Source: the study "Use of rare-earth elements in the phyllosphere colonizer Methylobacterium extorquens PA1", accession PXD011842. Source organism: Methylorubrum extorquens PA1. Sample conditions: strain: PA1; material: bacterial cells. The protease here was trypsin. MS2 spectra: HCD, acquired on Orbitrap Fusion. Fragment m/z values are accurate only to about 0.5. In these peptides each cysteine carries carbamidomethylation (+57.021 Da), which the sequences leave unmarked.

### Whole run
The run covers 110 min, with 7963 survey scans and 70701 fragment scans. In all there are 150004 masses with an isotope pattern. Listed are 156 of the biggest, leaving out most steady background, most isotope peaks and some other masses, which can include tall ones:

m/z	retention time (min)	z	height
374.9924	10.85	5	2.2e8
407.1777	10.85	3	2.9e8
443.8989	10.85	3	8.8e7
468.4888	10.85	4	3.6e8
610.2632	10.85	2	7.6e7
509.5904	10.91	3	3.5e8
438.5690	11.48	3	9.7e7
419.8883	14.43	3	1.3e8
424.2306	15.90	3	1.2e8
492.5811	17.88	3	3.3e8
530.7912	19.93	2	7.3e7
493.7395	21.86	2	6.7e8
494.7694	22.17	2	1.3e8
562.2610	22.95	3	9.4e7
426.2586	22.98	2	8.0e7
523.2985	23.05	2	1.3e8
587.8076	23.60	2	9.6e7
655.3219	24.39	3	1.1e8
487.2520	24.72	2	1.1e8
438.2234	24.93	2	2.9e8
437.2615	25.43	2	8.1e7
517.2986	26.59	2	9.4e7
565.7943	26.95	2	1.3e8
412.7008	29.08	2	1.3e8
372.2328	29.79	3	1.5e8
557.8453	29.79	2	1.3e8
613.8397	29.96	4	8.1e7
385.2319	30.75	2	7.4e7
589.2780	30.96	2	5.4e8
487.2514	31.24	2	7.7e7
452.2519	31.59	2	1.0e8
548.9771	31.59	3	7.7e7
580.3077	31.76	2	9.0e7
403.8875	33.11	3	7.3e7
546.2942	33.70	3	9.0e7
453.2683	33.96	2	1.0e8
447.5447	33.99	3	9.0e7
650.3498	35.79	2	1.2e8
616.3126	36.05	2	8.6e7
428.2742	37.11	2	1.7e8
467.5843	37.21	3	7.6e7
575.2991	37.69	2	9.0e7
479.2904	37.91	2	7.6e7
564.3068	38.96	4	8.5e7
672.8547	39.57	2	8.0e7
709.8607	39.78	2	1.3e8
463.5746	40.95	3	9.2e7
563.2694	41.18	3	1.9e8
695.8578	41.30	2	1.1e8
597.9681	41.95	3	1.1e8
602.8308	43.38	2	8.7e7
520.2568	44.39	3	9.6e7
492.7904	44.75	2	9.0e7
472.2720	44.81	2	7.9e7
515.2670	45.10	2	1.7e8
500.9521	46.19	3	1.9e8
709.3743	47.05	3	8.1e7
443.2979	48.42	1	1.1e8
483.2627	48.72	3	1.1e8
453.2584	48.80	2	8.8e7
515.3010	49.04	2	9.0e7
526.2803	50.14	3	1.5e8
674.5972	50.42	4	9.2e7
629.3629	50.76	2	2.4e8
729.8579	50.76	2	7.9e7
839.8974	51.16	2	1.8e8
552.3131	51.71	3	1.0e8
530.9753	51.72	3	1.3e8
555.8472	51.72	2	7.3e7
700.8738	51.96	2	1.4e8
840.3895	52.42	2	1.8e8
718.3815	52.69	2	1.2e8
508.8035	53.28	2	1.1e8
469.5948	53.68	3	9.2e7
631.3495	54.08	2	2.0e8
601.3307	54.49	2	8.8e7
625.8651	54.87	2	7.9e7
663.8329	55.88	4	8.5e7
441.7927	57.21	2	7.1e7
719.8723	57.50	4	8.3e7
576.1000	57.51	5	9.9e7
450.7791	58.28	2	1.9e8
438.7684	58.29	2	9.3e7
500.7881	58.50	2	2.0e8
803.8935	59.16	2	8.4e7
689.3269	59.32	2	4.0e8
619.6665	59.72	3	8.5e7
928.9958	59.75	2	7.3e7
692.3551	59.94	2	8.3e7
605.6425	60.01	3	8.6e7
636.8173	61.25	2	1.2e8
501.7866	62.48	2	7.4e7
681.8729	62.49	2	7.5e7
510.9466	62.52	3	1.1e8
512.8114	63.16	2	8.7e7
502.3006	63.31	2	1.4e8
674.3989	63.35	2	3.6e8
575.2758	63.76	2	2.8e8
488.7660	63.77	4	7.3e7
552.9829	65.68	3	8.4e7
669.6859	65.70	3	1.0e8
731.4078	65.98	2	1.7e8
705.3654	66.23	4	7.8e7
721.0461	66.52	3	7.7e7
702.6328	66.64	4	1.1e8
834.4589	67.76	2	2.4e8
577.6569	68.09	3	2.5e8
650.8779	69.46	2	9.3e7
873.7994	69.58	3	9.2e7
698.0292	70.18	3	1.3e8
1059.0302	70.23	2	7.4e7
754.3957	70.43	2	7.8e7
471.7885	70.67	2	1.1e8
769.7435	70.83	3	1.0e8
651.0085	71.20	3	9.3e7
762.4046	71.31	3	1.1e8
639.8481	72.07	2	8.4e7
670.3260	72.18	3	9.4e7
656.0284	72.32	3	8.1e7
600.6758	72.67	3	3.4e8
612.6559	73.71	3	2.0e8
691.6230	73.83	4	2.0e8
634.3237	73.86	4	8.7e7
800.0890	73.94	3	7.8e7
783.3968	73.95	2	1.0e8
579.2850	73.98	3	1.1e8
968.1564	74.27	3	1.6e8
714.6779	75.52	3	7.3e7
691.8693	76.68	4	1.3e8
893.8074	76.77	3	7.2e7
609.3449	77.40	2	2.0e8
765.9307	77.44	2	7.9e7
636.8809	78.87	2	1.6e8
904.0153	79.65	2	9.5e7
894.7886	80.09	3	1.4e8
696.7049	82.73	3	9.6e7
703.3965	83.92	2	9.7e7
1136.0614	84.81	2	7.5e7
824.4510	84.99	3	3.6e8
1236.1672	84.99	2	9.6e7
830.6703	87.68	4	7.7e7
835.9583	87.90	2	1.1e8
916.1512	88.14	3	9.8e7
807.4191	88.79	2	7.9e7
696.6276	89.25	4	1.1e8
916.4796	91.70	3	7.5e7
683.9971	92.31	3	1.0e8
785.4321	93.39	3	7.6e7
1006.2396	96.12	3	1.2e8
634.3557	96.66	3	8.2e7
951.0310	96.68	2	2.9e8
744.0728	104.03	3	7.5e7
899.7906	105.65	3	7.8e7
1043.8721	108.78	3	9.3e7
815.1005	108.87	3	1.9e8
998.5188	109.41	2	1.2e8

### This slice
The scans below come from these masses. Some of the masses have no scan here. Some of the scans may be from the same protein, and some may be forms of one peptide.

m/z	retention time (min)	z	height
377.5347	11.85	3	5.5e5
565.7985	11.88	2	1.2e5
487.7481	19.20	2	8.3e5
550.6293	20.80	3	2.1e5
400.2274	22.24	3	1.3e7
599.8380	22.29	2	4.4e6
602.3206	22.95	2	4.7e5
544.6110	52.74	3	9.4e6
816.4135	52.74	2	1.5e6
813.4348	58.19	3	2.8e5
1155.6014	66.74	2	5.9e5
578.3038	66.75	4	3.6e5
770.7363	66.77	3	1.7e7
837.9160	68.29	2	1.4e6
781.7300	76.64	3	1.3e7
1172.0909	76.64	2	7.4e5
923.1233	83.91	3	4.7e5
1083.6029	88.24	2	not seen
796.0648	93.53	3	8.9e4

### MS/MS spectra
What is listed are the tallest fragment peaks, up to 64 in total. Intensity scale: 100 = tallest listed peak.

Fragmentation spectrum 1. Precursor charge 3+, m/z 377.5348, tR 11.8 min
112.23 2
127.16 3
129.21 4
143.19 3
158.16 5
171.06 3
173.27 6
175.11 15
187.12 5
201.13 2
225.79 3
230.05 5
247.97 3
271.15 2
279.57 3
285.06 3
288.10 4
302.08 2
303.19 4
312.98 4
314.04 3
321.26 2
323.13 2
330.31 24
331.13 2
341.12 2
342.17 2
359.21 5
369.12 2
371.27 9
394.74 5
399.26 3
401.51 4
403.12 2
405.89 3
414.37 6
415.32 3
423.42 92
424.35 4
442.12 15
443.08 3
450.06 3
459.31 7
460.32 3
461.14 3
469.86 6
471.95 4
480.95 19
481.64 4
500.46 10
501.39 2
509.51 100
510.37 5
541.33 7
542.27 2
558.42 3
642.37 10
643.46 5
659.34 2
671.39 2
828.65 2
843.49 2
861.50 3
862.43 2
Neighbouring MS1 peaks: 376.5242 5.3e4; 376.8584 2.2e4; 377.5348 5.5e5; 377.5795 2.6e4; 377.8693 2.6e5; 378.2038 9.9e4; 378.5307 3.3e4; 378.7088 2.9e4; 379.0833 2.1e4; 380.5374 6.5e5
Explained peaks:
* 175.11 = y1
* 459.31 = y4
* 558.42 = y5
* 659.34 = y6
* 330.31 = y6^2
* 394.74 = y7^2
* 423.42 = y8^2
* 480.95 = y9^2
* 509.51 = y10^2
* 171.06 = b2
* 371.27 = y3-NH3
* 442.12 = y4-NH3
* 642.37 = y6-NH3
* 500.46 = y10-H2O^2
* 143.19 = a2
* 443.08 = y4-NH3+i
* 460.32 = y4+i
* 643.46 = y6-NH3+i
Best hit: IGDGETVAGRR (99%)
Source protein: Trehalose 6-phosphate phosphatase (otsB, A0AAX3WDP8, Methylorubrum extorquens)

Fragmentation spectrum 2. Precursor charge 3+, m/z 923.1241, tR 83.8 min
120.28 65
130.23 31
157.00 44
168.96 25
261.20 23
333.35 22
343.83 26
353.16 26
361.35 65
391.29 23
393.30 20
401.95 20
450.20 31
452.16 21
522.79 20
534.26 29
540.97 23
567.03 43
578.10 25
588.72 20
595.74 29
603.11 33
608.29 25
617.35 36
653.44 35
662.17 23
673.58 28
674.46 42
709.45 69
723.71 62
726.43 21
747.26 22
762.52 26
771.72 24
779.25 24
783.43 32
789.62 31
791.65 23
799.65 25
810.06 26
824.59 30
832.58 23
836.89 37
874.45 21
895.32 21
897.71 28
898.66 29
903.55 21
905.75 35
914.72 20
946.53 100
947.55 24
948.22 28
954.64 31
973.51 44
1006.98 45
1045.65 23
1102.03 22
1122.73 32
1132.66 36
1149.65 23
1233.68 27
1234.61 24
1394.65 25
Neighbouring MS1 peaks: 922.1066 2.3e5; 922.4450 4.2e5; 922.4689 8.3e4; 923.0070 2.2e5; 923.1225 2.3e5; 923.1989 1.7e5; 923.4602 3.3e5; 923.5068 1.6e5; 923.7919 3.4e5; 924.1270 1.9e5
Explained peaks:
* 361.35 = y3
* 946.53 = y9
* 1045.65 = y10
* 1132.66 = y11
* 567.03 = y11^2
* 617.35 = b6
* 1233.68 = b11
* 709.45 = b13^2
* 832.58 = y8 or y16^2
* 120.28 = F immonium
* 947.55 = y9+i
* 1234.61 = b11+i
Best hit: AIFLGDDRTDEIAFASVNEDGGISVR (90%)
Source protein: Trehalose 6-phosphate phosphatase (otsB, A0AAX3WDP8, Methylorubrum extorquens)

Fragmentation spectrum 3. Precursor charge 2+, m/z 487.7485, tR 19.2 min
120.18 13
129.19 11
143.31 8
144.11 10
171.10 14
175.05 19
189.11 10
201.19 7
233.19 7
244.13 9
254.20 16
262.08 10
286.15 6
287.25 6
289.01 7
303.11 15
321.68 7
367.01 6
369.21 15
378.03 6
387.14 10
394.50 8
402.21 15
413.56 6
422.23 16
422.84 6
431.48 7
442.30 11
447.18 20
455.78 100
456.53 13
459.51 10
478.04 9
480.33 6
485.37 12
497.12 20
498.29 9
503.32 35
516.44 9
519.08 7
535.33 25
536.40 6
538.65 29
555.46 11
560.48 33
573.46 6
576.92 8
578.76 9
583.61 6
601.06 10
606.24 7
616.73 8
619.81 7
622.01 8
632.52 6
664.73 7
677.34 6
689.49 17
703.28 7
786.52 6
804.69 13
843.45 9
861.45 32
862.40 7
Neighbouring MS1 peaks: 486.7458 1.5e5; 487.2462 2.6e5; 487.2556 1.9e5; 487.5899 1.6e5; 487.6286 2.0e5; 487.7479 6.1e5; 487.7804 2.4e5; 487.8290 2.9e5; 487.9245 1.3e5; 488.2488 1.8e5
Against scan 1, the neutral mass is about 156.10 Da lighter. Recurring here: that scan's b2 and y1. Moved by the same mass: scan 1's y4 to 303.11 (y3 here), y5 to 402.21 (y4 here), y6 to 503.32 (y5 here).
Explained peaks:
* 175.05 = y1
* 303.11 = y3
* 402.21 = y4
* 503.32 = y5
* 632.52 = y6
* 689.49 = y7
* 861.45 = y9
* 171.10 = b2
* 485.37 = y5-H2O
* 786.52 = y8-H2O
* 843.45 = y9-H2O
* 862.40 = y9+i
Best hit: IGDGETVAGR (99%)
Source protein: Trehalose 6-phosphate phosphatase (otsB, A0AAX3WDP8, Methylorubrum extorquens)

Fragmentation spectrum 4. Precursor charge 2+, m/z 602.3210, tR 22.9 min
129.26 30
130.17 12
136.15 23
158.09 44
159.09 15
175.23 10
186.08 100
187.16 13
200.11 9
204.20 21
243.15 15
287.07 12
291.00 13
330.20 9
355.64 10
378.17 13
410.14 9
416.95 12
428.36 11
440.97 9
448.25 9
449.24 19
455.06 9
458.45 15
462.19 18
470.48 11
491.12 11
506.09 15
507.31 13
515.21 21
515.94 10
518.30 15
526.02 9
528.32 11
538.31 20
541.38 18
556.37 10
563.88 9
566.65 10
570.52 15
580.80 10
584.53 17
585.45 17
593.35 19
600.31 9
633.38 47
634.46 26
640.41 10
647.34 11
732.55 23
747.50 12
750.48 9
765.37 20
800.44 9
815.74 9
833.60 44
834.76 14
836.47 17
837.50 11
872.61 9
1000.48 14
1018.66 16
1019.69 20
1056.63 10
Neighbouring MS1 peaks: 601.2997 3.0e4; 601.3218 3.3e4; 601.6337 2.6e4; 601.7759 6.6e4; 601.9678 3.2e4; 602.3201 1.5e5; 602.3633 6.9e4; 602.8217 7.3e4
Explained peaks:
* 204.20 = y2
* 378.17 = y4
* 449.24 = y5
* 633.38 = y7
* 732.55 = y8
* 833.60 = y9
* 1018.66 = y11
* 186.08 = b2
* 243.15 = b3
* 1000.48 = b11
* 129.26 = y1-H2O
* 158.09 = a2
* 593.35 = precursor-H2O^2
* 634.46 = y7+i
* 834.76 = y9+i
Best hit: NAGQTVALASSGK (99%)
Source protein: HAD family hydrolase (BK022_23540, A0A1S1P0Z0, Methylorubrum extorquens)

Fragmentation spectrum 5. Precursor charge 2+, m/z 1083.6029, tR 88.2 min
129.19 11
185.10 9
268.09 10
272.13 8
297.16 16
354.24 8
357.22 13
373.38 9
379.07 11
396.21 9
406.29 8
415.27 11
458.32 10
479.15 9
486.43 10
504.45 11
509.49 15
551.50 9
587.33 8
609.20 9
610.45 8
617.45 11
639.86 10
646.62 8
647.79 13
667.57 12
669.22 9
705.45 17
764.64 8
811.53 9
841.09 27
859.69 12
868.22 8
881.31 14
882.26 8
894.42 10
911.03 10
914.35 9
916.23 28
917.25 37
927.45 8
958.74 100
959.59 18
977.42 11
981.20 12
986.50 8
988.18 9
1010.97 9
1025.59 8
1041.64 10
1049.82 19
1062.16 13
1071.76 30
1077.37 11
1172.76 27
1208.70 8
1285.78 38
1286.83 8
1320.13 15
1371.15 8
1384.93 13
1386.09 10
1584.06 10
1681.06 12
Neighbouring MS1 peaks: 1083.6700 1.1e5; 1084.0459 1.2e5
Explained peaks:
* 646.62 = y6
* 958.74 = y9
* 1071.76 = y10
* 1172.76 = y11
* 587.33 = y11^2
* 1285.78 = y12
* 1384.93 = y13
* 1584.06 = y16
* 1681.06 = y17
* 841.09 = y17^2
* 415.27 = b4
* 486.43 = b5
* 1208.70 = b13
* 764.64 = b9-H2O
* 458.32 = a5 or y4-H2O
* 959.59 = y9+i
* 1286.83 = y12+i
* 1386.09 = y13+i
Best hit: LTAEAPAGAVLTLPSQGLAVMR (90%)
Source protein: Methyltransferase (BK022_26725, A0A1S1NSS1, Methylorubrum extorquens)

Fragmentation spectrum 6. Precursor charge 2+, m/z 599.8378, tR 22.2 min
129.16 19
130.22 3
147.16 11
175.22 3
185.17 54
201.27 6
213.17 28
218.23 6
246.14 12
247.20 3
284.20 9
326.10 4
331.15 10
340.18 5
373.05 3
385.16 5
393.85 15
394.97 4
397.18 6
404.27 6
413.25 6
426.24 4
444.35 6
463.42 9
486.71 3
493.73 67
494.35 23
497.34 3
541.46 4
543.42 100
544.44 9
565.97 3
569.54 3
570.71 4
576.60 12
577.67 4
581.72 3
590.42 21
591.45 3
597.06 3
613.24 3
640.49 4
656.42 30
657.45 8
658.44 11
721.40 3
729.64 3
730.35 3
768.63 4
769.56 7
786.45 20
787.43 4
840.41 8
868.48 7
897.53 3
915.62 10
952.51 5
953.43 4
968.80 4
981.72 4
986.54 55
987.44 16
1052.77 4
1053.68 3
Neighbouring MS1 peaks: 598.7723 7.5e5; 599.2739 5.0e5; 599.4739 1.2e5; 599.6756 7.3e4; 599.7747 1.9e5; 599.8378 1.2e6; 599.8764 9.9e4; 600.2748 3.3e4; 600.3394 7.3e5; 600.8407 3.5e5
Explained peaks:
* 147.16 = y1
* 218.23 = y2
* 331.15 = y3
* 543.42 = y5
* 658.44 = y6
* 786.45 = y7
* 393.85 = y7^2
* 915.62 = y8
* 986.54 = y9
* 493.73 = y9^2
* 213.17 = b2
* 284.20 = b3
* 413.25 = b4
* 541.46 = b5
* 656.42 = b6
* 868.48 = b8
* 129.16 = y1-H2O
* 897.53 = y8-H2O
* 185.17 = a2
* 544.44 = y5+i
* 657.45 = b6+i
* 787.43 = y7+i
* 987.44 = y9+i
Best hit: LVAEKDPDLAK (99%)
Source protein: CoA ester lyase (BK022_25435, A0A1S1NV59, Methylorubrum extorquens)

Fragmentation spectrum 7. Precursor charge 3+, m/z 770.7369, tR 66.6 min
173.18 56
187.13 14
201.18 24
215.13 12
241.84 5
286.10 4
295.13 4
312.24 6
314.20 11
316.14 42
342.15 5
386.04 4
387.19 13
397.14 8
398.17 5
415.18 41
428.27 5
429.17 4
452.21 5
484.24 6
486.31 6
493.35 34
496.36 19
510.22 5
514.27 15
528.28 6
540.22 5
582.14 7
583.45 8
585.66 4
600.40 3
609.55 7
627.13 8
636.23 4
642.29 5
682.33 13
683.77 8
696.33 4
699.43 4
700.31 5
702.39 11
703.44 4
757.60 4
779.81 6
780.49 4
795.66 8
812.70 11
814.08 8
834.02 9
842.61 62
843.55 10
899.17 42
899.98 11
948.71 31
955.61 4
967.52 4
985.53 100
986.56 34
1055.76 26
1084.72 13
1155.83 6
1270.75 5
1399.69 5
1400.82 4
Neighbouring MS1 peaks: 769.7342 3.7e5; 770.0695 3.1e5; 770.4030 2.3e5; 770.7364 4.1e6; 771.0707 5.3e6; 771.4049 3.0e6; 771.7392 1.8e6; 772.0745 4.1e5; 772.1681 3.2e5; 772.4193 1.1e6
Explained peaks:
* 702.39 = y6
* 985.53 = y9
* 493.35 = y9^2
* 1084.72 = y10
* 1270.75 = y12
* 1399.69 = y13
* 700.31 = y13^2
* 814.08 = y15^2
* 842.61 = y16^2
* 899.17 = y17^2
* 948.71 = y18^2
* 1055.76 = y20^2
* 201.18 = b2
* 316.14 = b3
* 415.18 = b4
* 514.27 = b5
* 314.20 = b6^2
* 428.27 = y4-H2O
* 967.52 = y9-H2O
* 397.14 = b4-H2O
* 496.36 = b5-H2O
* 780.49 = b8-H2O
* 173.18 = a2
* 387.19 = a4
* 486.31 = a5
* 703.44 = y6+i
* 986.56 = y9+i
* 1400.82 = y13+i
Best hit: TVDVVLGNLEDAVPADQKEAAR (99%)
Source protein: CoA ester lyase (BK022_25435, A0A1S1NV59, Methylorubrum extorquens)

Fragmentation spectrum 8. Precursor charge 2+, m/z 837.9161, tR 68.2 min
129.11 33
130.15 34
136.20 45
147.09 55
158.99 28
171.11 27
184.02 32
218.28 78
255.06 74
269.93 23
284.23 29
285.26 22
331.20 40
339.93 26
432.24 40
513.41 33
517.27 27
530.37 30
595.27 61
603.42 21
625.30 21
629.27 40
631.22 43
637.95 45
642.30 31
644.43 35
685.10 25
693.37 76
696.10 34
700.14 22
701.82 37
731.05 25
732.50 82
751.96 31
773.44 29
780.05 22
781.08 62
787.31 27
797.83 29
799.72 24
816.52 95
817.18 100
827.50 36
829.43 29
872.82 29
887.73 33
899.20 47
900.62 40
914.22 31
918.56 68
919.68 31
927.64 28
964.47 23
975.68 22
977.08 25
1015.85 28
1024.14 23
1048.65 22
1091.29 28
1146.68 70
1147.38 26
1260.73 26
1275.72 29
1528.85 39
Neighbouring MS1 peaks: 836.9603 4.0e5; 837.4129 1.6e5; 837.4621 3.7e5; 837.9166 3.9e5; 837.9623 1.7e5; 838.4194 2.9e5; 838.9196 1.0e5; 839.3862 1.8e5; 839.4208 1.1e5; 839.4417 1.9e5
Explained peaks:
* 147.09 = y1
* 218.28 = y2
* 331.20 = y3
* 432.24 = y4
* 595.27 = y5
* 732.50 = y6
* 918.56 = y7
* 1146.68 = y9
* 637.95 = y10^2
* 701.82 = y11^2
* 781.08 = y13^2
* 644.43 = b6
* 1528.85 = b13
* 129.11 = y1-H2O
* 184.02 = b2-H2O
* 255.06 = b3-H2O
* 136.20 = Y immonium
* 158.99 = W immonium
* 919.68 = y7+i
Best hit: [Carbamyl]-ASAQQDLWHYTIAK (80%) / another sequence or form (20%)
Source protein: CoA ester lyase (BK022_25435, A0A1S1NV59, Methylorubrum extorquens), if the peptide is right

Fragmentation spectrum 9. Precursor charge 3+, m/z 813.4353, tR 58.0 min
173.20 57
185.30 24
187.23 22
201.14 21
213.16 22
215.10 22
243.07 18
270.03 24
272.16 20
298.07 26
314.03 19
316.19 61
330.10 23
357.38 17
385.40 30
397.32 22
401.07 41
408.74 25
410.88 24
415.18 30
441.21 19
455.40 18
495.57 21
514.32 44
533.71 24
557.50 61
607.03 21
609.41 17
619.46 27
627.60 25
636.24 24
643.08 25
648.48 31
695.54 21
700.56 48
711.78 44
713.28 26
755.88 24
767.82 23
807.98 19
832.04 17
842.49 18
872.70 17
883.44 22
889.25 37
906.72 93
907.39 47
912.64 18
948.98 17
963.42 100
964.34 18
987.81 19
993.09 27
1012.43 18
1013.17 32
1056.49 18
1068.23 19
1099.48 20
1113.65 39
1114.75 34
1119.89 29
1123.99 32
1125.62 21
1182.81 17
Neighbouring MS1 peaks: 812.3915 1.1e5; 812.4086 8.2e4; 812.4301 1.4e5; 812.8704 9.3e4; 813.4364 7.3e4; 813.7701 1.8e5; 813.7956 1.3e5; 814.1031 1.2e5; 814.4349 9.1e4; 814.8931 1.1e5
Against scan 7, the neutral mass is about 128.10 Da heavier. The peaks in common include scan 7's b2, b3, b4 and b5. Moved by the same mass, divided by the ion's charge: scan 7's y9 to 1113.65 (y10 here), y9^2 to 557.50 (y10^2 here), y16^2 to 906.72 (y17^2 here), y17^2 to 963.42 (y18^2 here), y18^2 to 1012.43 (y19^2 here).
Explained peaks:
* 1113.65 = y10
* 557.50 = y10^2
* 607.03 = y11^2
* 906.72 = y17^2
* 963.42 = y18^2
* 1012.43 = y19^2
* 1119.89 = y21^2
* 201.14 = b2
* 316.19 = b3
* 415.18 = b4
* 514.32 = b5
* 711.78 = b14^2
* 397.32 = b4-H2O
* 609.41 = b6-H2O
* 173.20 = a2
* 1114.75 = y10+i
Best hit: TVDVVLGNLEDAVPADQKEAARK (90%)
Source protein: CoA ester lyase (BK022_25435, A0A1S1NV59, Methylorubrum extorquens)

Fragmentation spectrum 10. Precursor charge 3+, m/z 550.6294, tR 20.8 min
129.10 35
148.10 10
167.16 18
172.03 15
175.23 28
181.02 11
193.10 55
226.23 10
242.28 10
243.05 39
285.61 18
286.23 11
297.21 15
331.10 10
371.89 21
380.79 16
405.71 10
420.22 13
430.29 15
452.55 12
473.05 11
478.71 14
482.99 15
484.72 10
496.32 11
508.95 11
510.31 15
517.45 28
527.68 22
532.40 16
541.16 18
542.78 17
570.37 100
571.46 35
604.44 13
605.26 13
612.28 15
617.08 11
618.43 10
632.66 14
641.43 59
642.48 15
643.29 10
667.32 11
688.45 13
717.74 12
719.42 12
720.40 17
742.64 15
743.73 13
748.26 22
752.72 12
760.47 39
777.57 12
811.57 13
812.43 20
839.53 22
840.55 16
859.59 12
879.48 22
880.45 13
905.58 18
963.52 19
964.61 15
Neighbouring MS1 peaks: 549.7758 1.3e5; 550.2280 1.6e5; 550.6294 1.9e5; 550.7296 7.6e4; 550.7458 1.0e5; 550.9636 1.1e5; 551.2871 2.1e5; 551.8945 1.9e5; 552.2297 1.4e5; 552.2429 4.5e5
Explained peaks:
* 175.23 = y1
* 570.37 = y5
* 641.43 = y6
* 742.64 = y7
* 371.89 = y7^2
* 839.53 = y8
* 420.22 = y8^2
* 297.21 = b3
* 811.57 = b9
* 541.16 = b12^2
* 571.46 = y5+i
* 642.48 = y6+i
* 840.55 = y8+i
Best hit: KAPAGSQGNPTAPALNR (90%)
Source protein: Uncharacterized protein (TK0001_5422, A0A2N9AXG8, Methylorubrum extorquens)

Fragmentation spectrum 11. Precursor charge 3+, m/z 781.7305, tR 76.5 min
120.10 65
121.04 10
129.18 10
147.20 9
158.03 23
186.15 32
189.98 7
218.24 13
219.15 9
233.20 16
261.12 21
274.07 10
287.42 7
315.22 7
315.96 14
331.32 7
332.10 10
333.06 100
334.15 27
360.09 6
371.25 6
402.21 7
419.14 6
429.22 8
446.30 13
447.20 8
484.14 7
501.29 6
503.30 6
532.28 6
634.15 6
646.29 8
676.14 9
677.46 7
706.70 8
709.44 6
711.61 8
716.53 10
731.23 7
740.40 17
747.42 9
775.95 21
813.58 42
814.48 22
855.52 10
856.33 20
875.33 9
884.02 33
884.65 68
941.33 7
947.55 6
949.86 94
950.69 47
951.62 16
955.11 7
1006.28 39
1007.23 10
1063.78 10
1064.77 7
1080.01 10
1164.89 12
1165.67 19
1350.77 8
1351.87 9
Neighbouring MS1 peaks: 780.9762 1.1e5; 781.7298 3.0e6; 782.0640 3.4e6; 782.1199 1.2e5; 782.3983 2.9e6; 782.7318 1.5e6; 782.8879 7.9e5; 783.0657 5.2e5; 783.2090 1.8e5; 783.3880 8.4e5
Explained peaks:
* 147.20 = y1
* 218.24 = y2
* 331.32 = y3
* 402.21 = y4
* 501.29 = y5
* 716.53 = y7
* 813.58 = y8
* 1164.89 = y11
* 1350.77 = y12
* 676.14 = y12^2
* 711.61 = y13^2
* 740.40 = y14^2
* 855.52 = y16^2
* 884.02 = y17^2
* 949.86 = y18^2
* 1006.28 = y19^2
* 1080.01 = y20^2
* 186.15 = b2
* 333.06 = b3
* 446.30 = b4
* 129.18 = y1-H2O
* 429.22 = b4-NH3
* 1063.78 = y10 or b20^2
* 120.10 = F immonium
Best hit: NAFLMGCAGAWTLHPSQVALAK (99%)
Source protein: CoA ester lyase (BK022_25435, A0A1S1NV59, Methylorubrum extorquens)

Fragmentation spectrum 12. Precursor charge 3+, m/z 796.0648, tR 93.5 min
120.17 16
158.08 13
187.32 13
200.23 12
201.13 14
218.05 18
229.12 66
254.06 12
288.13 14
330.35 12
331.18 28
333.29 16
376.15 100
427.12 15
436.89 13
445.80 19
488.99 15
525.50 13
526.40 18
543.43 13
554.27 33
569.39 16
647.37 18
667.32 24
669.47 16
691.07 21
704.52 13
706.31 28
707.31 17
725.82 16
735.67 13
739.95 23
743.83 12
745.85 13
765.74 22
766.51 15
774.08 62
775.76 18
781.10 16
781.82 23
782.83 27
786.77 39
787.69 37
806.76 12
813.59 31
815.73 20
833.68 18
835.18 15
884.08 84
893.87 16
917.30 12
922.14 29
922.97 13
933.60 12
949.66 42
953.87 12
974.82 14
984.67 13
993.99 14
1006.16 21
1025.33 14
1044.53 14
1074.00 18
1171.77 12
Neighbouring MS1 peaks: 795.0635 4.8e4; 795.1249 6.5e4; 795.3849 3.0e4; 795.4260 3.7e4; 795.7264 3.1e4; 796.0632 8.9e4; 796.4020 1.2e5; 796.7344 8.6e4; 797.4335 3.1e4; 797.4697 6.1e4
Explained peaks:
* 218.05 = y2
* 331.18 = y3
* 813.59 = y8
* 739.95 = y14^2
* 775.76 = y15^2
* 884.08 = y17^2
* 949.66 = y18^2
* 1006.16 = y19^2
* 158.08 = b1
* 229.12 = b2
* 376.15 = b3
* 201.13 = a2 or y2-NH3
* 120.17 = F immonium
Best hit: [Carbamyl]-NAFLMGCAGAWTLHPSQVALAK (40%) / another sequence or form (60%)
Source protein: CoA ester lyase (BK022_25435, A0A1S1NV59, Methylorubrum extorquens), if the peptide is right

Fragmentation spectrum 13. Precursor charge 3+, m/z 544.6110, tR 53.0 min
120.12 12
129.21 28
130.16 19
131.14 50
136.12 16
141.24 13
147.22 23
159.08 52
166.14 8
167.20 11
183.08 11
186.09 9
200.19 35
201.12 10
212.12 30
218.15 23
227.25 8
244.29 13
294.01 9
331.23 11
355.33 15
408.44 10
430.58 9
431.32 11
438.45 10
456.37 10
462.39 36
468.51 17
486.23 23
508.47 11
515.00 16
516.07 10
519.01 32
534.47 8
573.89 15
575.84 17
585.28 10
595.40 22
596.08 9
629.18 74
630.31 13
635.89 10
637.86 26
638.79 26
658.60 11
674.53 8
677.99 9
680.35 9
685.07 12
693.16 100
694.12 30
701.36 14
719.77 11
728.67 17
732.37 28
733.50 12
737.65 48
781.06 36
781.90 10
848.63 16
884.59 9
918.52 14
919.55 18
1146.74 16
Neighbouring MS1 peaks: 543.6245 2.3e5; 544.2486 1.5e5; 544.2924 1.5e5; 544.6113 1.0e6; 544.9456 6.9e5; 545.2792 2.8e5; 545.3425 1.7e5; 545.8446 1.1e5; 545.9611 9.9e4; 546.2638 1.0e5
Explained peaks:
* 147.22 = y1
* 218.15 = y2
* 331.23 = y3
* 166.14 = y3^2
* 595.40 = y5
* 732.37 = y6
* 918.52 = y7
* 1146.74 = y9
* 573.89 = y9^2
* 637.86 = y10^2
* 468.51 = y11^3
* 737.65 = y12^2
* 781.06 = y13^2
* 486.23 = b5
* 519.01 = b9^2
* 200.19 = y2-H2O
* 212.12 = b3-H2O
* 131.14 = a2
* 136.12 = Y immonium
* 733.50 = y6+i
Best hit: ASAQQDLWHYTIAK (99%)
Source protein: CoA ester lyase (BK022_25435, A0A1S1NV59, Methylorubrum extorquens)

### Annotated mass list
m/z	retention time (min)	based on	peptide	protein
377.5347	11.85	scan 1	IGDGETVAGRR	otsB
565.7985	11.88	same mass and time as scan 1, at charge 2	IGDGETVAGRR	otsB
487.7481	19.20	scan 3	IGDGETVAGR	otsB
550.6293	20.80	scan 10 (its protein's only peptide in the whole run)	KAPAGSQGNPTAPALNR	Uncharacterized protein (A0A2N9AXG8) (rests on one peptide)
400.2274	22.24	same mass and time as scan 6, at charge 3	LVAEKDPDLAK	CoA ester lyase (A0A1S1NV59)
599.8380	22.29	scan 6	LVAEKDPDLAK	CoA ester lyase (A0A1S1NV59)
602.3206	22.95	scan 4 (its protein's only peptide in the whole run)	NAGQTVALASSGK	HAD family hydrolase (A0A1S1P0Z0) (rests on one peptide)
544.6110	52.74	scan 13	ASAQQDLWHYTIAK	CoA ester lyase (A0A1S1NV59)
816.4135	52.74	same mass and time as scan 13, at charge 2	ASAQQDLWHYTIAK	CoA ester lyase (A0A1S1NV59)
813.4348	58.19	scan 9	TVDVVLGNLEDAVPADQKEAARK	CoA ester lyase (A0A1S1NV59)
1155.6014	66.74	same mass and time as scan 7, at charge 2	TVDVVLGNLEDAVPADQKEAAR	CoA ester lyase (A0A1S1NV59)
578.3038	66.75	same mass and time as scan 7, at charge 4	TVDVVLGNLEDAVPADQKEAAR	CoA ester lyase (A0A1S1NV59)
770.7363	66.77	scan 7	TVDVVLGNLEDAVPADQKEAAR	CoA ester lyase (A0A1S1NV59)
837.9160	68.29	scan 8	[Carbamyl]-ASAQQDLWHYTIAK (uncertain)	CoA ester lyase (A0A1S1NV59), if the peptide is right
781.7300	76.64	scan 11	NAFLMGCAGAWTLHPSQVALAK	CoA ester lyase (A0A1S1NV59)
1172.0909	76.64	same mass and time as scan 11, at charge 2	NAFLMGCAGAWTLHPSQVALAK	CoA ester lyase (A0A1S1NV59)
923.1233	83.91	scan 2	AIFLGDDRTDEIAFASVNEDGGISVR	otsB
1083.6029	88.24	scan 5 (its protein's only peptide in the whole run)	LTAEAPAGAVLTLPSQGLAVMR	Methyltransferase (A0A1S1NSS1) (rests on one peptide)
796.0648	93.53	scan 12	[Carbamyl]-NAFLMGCAGAWTLHPSQVALAK (only a guess)	CoA ester lyase (A0A1S1NV59), if the peptide is right

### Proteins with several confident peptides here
- Scans 1, 2 and 3: 3 peptides of Trehalose 6-phosphate phosphatase (otsB, A0AAX3WDP8, Methylorubrum extorquens). These scans cover residues 187-223 of its 251 residues.
- Scans 6, 7, 9, 11 and 13: 5 peptides of CoA ester lyase (BK022_25435, A0A1S1NV59, Methylorubrum extorquens). These scans cover residues 50-72, 217-230, 262-283 and 334-344 of its 349 residues. Scans 8 and 12 may belong here too.